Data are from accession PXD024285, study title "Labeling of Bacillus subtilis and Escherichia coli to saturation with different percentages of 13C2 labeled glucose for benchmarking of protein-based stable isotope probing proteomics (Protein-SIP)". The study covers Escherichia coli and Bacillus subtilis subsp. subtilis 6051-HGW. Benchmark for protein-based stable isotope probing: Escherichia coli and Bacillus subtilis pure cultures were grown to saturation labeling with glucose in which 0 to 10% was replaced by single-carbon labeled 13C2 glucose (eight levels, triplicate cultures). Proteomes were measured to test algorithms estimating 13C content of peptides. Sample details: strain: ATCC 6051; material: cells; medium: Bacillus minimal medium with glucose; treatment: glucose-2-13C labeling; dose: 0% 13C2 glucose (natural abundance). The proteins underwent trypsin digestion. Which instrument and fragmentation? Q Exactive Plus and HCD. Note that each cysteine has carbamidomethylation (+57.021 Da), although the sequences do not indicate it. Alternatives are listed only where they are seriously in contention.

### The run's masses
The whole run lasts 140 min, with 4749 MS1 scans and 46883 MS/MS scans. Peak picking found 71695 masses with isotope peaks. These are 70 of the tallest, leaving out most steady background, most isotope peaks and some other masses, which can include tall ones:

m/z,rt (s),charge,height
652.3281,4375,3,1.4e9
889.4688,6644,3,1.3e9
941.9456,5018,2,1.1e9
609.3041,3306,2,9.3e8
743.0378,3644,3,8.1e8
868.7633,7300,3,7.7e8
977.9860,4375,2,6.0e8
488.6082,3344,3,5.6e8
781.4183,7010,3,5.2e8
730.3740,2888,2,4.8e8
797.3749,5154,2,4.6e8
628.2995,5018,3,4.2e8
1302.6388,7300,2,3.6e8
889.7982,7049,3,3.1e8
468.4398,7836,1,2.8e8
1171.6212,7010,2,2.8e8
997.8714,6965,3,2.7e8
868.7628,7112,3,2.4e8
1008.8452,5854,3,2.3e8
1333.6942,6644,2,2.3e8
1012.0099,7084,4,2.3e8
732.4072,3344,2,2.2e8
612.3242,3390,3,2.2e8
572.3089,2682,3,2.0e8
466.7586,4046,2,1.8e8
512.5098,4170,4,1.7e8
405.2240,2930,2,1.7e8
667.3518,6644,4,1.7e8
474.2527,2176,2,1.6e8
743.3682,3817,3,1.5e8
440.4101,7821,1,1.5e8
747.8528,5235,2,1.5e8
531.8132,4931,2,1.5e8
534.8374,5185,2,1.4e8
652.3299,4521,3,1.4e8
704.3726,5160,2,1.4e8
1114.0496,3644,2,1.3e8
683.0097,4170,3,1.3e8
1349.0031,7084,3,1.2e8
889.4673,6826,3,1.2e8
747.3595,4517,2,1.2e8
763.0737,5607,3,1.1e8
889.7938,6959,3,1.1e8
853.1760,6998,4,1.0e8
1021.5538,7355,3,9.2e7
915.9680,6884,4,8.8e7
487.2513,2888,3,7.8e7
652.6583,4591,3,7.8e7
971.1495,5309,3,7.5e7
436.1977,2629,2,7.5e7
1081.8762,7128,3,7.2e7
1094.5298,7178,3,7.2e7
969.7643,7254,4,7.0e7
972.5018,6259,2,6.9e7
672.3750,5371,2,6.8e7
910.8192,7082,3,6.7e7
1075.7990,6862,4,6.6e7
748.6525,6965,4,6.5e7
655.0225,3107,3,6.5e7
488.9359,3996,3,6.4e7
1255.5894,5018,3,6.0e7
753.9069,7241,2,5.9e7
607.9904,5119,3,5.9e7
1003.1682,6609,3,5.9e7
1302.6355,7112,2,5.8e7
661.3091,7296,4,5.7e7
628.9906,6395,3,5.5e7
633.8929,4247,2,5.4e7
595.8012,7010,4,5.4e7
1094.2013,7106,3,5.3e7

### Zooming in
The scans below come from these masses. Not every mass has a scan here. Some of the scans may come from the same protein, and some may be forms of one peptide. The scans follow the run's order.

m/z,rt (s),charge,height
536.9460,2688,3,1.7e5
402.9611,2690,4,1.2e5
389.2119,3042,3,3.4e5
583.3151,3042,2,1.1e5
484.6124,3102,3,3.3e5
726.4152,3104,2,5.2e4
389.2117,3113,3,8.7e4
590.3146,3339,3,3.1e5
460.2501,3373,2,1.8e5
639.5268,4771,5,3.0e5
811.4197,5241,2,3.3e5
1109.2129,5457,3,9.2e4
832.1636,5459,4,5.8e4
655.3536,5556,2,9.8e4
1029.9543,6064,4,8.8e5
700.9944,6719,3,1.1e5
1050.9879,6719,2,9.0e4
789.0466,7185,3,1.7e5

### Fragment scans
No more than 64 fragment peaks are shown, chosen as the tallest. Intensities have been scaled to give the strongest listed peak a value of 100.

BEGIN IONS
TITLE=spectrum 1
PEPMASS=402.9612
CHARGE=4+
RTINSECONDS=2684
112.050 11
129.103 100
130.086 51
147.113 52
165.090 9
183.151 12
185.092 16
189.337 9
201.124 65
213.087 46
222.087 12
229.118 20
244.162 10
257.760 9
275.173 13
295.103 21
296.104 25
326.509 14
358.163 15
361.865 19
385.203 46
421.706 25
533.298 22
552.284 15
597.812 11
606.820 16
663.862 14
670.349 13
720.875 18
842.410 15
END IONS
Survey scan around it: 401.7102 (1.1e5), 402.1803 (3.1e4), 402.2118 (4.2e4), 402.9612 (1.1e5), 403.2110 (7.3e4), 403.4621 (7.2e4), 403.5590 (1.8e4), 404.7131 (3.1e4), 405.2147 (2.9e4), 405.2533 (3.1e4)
Shortlist:
1. APDLELKGDHGETVK - 99%
Identified fragments: [(147.11, "y1"), (533.30, "y5"), (670.35, "y6"), (842.41, "y8"), (421.71, "y8++"), (361.87, "y10+++"), (606.82, "y11++"), (720.88, "y13++"), (385.20, "y14++++"), (129.10, "y1-H2O"), (130.09, "y1-NH3"), (597.81, "y11-H2O++"), (358.16, "int. DLE")]

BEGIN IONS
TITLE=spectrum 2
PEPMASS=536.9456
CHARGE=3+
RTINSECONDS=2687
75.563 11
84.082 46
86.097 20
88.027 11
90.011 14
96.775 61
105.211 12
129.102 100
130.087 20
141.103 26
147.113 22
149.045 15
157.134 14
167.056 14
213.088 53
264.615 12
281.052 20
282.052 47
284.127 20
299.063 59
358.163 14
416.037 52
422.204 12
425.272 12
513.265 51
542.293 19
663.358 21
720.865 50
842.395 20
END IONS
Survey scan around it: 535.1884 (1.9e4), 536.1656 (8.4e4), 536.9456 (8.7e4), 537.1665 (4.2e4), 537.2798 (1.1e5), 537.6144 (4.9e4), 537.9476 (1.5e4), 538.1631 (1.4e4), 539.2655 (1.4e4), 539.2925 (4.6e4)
The same neutral mass as scan 1, in a different charge state and at about the same time. The peaks in common include that scan's y1, y8 and y13++.
Shortlist:
1. APDLELKGDHGETVK - 90%
Identified fragments: [(147.11, "y1"), (842.40, "y8"), (542.29, "y10++"), (663.36, "y12++"), (720.87, "y13++"), (513.27, "y14+++"), (284.13, "b3"), (129.10, "y1-H2O"), (130.09, "y1-NH3"), (141.10, "a2"), (358.16, "int. DLE"), (84.08, "imm. K-NH3"), (86.10, "imm. L/I")]

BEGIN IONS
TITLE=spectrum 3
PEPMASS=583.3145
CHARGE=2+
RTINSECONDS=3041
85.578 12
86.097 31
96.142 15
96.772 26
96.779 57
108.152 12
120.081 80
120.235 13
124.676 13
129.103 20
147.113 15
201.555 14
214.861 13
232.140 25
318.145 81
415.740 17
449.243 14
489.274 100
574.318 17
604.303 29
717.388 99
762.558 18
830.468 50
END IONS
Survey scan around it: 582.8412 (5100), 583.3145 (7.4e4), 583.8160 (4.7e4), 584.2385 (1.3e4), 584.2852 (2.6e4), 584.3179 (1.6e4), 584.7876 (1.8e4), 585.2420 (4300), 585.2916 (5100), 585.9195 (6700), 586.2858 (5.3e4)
Shortlist:
1. STFLIDKEGR - 99%
Identified fragments: [(232.14, "y2"), (489.27, "y4"), (604.30, "y5"), (717.39, "y6"), (830.47, "y7"), (415.74, "y7++"), (449.24, "b4"), (318.15, "b3-H2O"), (86.10, "imm. L/I"), (120.08, "imm. F")]

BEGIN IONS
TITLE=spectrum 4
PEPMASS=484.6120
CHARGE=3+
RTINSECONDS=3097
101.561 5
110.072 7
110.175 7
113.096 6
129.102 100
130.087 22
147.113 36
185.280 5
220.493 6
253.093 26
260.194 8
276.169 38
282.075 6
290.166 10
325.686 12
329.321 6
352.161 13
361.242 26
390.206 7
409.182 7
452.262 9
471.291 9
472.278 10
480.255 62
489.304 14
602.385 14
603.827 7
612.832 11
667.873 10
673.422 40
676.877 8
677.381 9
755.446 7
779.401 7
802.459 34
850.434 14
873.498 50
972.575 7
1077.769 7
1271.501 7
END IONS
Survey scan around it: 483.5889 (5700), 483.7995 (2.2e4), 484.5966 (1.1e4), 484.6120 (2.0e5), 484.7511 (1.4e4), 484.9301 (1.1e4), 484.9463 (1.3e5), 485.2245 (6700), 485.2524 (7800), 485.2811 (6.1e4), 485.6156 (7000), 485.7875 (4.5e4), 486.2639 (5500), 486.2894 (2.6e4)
Shortlist:
1. VKDHVAEALQTLK - 99%
Identified fragments: [(147.11, "y1"), (260.19, "y2"), (361.24, "y3"), (489.30, "y4"), (602.39, "y5"), (673.42, "y6"), (802.46, "y7"), (873.50, "y8"), (972.58, "y9"), (612.83, "y11++"), (676.88, "y12++"), (480.26, "b4"), (290.17, "b5++"), (325.69, "b6++"), (779.40, "b7"), (390.21, "b7++"), (850.43, "b8"), (129.10, "y1-H2O"), (130.09, "y1-NH3"), (471.29, "y4-H2O"), (472.28, "y4-NH3"), (603.83, "y11-H2O++"), (667.87, "y12-H2O++"), (452.26, "a4"), (253.09, "int. DH"), (352.16, "int. DHV"), (110.07, "imm. H"), (677.38, "y12++ isotope")]

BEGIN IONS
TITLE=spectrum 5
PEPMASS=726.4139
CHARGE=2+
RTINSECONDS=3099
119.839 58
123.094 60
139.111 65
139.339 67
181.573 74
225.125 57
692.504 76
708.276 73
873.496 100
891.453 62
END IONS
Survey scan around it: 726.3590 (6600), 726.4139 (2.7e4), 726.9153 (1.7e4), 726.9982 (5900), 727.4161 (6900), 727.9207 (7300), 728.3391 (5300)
Shortlist:
1. VKDHVAEALQTLK - 60%
Identified fragments: [(873.50, "y8")]

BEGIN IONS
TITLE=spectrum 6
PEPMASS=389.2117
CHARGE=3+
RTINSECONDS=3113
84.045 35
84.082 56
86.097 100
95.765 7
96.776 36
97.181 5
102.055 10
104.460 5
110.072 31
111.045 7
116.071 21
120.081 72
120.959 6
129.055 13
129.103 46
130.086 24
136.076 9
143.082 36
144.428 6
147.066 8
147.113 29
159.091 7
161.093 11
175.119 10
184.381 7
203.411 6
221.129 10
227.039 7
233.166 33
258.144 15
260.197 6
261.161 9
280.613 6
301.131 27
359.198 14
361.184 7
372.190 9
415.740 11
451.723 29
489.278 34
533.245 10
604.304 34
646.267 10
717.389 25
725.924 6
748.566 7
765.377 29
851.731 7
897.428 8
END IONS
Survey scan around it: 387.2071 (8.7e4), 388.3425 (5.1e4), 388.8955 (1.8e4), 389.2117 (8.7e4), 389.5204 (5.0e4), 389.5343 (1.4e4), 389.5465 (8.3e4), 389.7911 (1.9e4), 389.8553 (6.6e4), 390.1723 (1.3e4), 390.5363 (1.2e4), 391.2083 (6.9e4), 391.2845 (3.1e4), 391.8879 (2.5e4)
The same neutral mass as scan 3, in a different charge state. The peaks in common include scan 3's y4, y5, y6 and y7++.
Shortlist:
1. STFLIDKEGR - 99%
Identified fragments: [(175.12, "y1"), (361.18, "y3"), (489.28, "y4"), (604.30, "y5"), (717.39, "y6"), (359.20, "y6++"), (415.74, "y7++"), (161.09, "a2"), (84.05, "imm. E-H2O"), (84.08, "imm. K-NH3"), (86.10, "imm. L/I"), (102.06, "imm. E"), (120.08, "imm. F")]

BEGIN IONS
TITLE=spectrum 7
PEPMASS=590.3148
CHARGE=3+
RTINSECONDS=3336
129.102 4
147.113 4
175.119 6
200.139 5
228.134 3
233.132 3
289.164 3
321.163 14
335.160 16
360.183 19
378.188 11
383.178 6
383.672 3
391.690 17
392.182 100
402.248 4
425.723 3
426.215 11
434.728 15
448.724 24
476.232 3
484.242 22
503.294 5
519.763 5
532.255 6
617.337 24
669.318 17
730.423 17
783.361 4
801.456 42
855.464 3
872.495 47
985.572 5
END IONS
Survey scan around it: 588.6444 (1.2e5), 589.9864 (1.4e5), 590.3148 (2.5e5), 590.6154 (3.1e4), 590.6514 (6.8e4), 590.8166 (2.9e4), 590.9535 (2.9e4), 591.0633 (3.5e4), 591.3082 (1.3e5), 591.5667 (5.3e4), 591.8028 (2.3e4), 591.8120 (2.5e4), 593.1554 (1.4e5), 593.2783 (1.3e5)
Shortlist:
1. NFKNKAVAINELIEK with a calcium ion in place of two protons (+37.947 Da); the site is not settled - 15%
2. HDTVLRDIRNLDSSK - 10%
The evidence is split between these peptides.
Identified fragments, assuming the first: [(147.11, "y1"), (669.32, "y5"), (335.16, "y5++"), (783.36, "y6"), (392.18, "y6++"), (448.72, "y7++"), (484.24, "y8++"), (129.10, "y1-H2O"), (383.18, "y6-H2O++"), (383.67, "y6-NH3++"), (200.14, "int. KA"), (228.13, "int. IN")]

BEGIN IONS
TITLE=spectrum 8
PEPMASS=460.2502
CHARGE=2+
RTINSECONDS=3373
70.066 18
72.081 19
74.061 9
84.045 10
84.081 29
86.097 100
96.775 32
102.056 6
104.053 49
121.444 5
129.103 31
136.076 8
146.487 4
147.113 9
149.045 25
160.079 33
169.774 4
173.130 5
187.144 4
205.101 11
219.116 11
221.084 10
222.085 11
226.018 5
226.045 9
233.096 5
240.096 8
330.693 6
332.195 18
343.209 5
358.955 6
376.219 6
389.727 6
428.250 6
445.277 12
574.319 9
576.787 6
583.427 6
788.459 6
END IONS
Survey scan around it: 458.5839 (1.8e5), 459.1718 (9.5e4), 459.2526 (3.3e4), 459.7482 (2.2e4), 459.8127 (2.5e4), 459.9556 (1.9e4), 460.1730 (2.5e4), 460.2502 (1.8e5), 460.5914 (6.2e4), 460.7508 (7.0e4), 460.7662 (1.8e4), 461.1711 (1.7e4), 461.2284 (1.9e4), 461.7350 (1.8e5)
Shortlist:
1. MTIEIGQK - 99%
Identified fragments: [(147.11, "y1"), (332.20, "y3"), (445.28, "y4"), (574.32, "y5"), (788.46, "y7"), (233.10, "b2"), (129.10, "y1-H2O"), (428.25, "y4-NH3"), (205.10, "a2"), (74.06, "imm. T"), (84.05, "imm. E-H2O"), (84.08, "imm. K-NH3"), (86.10, "imm. L/I"), (102.06, "imm. E"), (104.05, "imm. M")]

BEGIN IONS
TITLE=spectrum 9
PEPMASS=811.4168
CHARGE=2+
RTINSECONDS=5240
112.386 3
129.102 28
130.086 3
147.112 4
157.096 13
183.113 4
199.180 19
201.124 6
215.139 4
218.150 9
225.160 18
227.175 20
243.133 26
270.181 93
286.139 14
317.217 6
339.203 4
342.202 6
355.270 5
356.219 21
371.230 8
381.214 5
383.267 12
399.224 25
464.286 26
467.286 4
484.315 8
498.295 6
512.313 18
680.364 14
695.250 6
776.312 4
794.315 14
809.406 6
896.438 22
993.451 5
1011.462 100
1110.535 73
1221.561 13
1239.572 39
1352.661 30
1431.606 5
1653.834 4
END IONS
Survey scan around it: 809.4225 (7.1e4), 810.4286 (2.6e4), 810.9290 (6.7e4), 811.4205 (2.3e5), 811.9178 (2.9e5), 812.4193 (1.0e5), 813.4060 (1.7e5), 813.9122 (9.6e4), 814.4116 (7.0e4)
Shortlist: no peptide assigned

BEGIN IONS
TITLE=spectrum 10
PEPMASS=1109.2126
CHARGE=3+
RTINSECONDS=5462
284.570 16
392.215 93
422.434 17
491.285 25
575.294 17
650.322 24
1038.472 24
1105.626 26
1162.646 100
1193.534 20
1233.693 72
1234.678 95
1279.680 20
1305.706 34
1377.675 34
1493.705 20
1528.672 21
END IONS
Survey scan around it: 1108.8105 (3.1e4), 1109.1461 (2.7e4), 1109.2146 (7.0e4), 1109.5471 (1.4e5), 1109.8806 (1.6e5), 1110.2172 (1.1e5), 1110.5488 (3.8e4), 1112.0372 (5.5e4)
Shortlist:
1. HDGIVQSVNQDIADGATGDQAAGPYIQIVSTGK - 90%
Identified fragments: [(392.22, "y4"), (491.29, "y5"), (1105.63, "y10"), (1162.65, "y11"), (1233.69, "y12"), (650.32, "b6"), (1193.53, "b11"), (1377.68, "b13"), (1038.47, "b21-NH3++")]

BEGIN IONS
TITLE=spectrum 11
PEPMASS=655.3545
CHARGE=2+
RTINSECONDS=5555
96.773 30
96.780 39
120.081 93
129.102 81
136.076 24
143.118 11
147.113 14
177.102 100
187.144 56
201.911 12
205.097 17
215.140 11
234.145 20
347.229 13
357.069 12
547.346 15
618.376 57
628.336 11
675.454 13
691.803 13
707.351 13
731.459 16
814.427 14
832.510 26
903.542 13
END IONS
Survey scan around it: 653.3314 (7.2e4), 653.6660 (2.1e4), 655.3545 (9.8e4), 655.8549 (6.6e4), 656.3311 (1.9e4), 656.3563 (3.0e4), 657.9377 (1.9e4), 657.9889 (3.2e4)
Shortlist:
1. GFSDATIASLISK - 99%
Identified fragments: [(147.11, "y1"), (234.15, "y2"), (347.23, "y3"), (547.35, "y5"), (618.38, "y6"), (731.46, "y7"), (832.51, "y8"), (903.54, "y9"), (205.10, "b2"), (129.10, "y1-H2O"), (177.10, "a2"), (187.14, "int. TI-CO"), (215.14, "int. TI"), (120.08, "imm. F")]

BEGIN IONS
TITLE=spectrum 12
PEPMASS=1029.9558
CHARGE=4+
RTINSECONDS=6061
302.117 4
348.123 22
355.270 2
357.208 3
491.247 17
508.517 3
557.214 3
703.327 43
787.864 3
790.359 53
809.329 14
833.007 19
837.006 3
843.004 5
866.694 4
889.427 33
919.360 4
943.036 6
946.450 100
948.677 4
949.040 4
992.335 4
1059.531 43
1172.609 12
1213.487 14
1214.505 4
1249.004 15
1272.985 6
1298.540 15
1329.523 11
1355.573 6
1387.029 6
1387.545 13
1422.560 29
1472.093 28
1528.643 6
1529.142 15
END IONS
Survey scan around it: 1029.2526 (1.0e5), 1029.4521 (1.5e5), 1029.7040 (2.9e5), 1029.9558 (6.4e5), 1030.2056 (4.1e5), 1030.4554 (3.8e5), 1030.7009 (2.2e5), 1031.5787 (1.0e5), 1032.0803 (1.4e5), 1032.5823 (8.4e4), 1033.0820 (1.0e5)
Shortlist:
1. DMTPGCTTEACDFRDSHESFAELDAVIIGVSPDSQEK as its M+2 isotope - 90%
Identified fragments: [(491.25, "y4"), (703.33, "y6"), (790.36, "y7"), (889.43, "y8"), (946.45, "y9"), (1059.53, "y10"), (1172.61, "y11"), (348.12, "b3"), (1272.99, "b22++"), (1329.52, "b23++"), (1387.03, "b24++"), (1422.56, "b25++"), (1472.09, "b26++"), (1528.64, "b27++"), (1529.14, "b27++ isotope")]

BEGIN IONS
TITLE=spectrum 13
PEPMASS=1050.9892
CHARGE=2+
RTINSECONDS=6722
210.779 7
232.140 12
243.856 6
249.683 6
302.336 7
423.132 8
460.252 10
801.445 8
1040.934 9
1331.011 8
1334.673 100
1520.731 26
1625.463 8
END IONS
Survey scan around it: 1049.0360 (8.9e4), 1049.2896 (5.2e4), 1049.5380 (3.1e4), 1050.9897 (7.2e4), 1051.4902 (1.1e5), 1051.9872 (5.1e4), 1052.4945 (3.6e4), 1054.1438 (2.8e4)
Shortlist:
1. SSVCFDAPSWYELVVEGR - 90%
Identified fragments: [(232.14, "y2"), (460.25, "y4"), (801.45, "y7"), (1334.67, "y11"), (1520.73, "y13"), (423.13, "int. CFD")]

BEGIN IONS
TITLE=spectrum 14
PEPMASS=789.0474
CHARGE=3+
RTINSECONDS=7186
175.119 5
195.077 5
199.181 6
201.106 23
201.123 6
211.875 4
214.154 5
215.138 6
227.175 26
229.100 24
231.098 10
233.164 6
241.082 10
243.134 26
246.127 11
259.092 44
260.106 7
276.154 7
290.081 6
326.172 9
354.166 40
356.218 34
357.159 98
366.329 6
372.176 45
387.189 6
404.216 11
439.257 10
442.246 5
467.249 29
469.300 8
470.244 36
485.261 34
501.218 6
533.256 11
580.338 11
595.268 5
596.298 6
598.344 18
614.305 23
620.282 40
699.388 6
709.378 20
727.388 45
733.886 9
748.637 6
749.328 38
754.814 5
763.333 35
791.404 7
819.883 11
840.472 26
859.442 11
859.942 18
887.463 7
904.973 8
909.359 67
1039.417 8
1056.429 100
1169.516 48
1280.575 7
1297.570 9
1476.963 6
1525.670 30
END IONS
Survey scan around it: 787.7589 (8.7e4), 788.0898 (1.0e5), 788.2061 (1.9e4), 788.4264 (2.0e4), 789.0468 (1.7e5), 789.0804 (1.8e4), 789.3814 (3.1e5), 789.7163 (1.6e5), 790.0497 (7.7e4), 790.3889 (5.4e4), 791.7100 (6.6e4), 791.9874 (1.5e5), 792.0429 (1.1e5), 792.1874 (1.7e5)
Shortlist:
1. EEILLEIPMQIFCESEQEK - 99%
Identified fragments: [(276.15, "y2"), (404.22, "y3"), (533.26, "y4"), (620.28, "y5"), (749.33, "y6"), (909.36, "y7"), (1056.43, "y8"), (1169.52, "y9"), (1297.57, "y10"), (1525.67, "y12"), (763.33, "y12++"), (819.88, "y13++"), (259.09, "b2"), (372.18, "b3"), (485.26, "b4"), (598.34, "b5"), (727.39, "b6"), (840.47, "b7"), (387.19, "y3-NH3"), (1039.42, "y8-NH3"), (754.81, "y12-NH3++"), (241.08, "b2-H2O"), (354.17, "b3-H2O"), (467.25, "b4-H2O"), (580.34, "b5-H2O"), (709.38, "b6-H2O"), (231.10, "a2"), (699.39, "a6"), (199.18, "int. IL-CO"), (201.11, "int. PM-CO"), (215.14, "int. EI-CO"), (227.18, "int. IL"), (229.10, "int. PM"), (243.13, "int. EI"), (260.11, "int. MQ"), (290.08, "int. CE"), (356.22, "int. EIL"), (357.16, "int. PMQ"), (469.30, "int. EILL"), (470.24, "int. IPMQ")]

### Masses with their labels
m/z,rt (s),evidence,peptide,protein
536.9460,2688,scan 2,APDLELKGDHGETVK,ygaF
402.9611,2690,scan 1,APDLELKGDHGETVK,ygaF
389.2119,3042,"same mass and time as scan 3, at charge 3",STFLIDKEGR,ygaF
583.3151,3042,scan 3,STFLIDKEGR,ygaF
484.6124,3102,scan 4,VKDHVAEALQTLK,ygaF
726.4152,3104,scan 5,VKDHVAEALQTLK (uncertain),"ygaF, if the peptide is right"
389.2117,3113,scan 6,STFLIDKEGR,ygaF
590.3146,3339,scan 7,"NFKNKAVAINELIEK, carrying a calcium ion in place of two protons (+37.947 Da) at an undetermined site (only a guess)","lipM, if the peptide is right"
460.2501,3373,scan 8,MTIEIGQK,ygaF
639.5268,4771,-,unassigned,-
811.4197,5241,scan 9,unassigned,-
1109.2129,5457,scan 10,HDGIVQSVNQDIADGATGDQAAGPYIQIVSTGK,yvrP
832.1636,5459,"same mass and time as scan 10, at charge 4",HDGIVQSVNQDIADGATGDQAAGPYIQIVSTGK,yvrP
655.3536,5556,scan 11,GFSDATIASLISK,carB
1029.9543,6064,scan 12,DMTPGCTTEACDFRDSHESFAELDAVIIGVSPDSQEK as its M+2 isotope,ygaF
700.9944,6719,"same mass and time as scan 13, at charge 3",SSVCFDAPSWYELVVEGR,lipM
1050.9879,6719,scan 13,SSVCFDAPSWYELVVEGR,lipM
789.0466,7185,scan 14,EEILLEIPMQIFCESEQEK,ylbN

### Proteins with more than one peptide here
- Scans 1, 2, 3, 4, 6, 8 and 12: 5 peptides of Peroxiredoxin Bcp (ygaF, Q796Y8). These scans cover residues 1-23, 40-76, 121-130 and 140-152 of its 157 residues. Scan 5 may belong here too.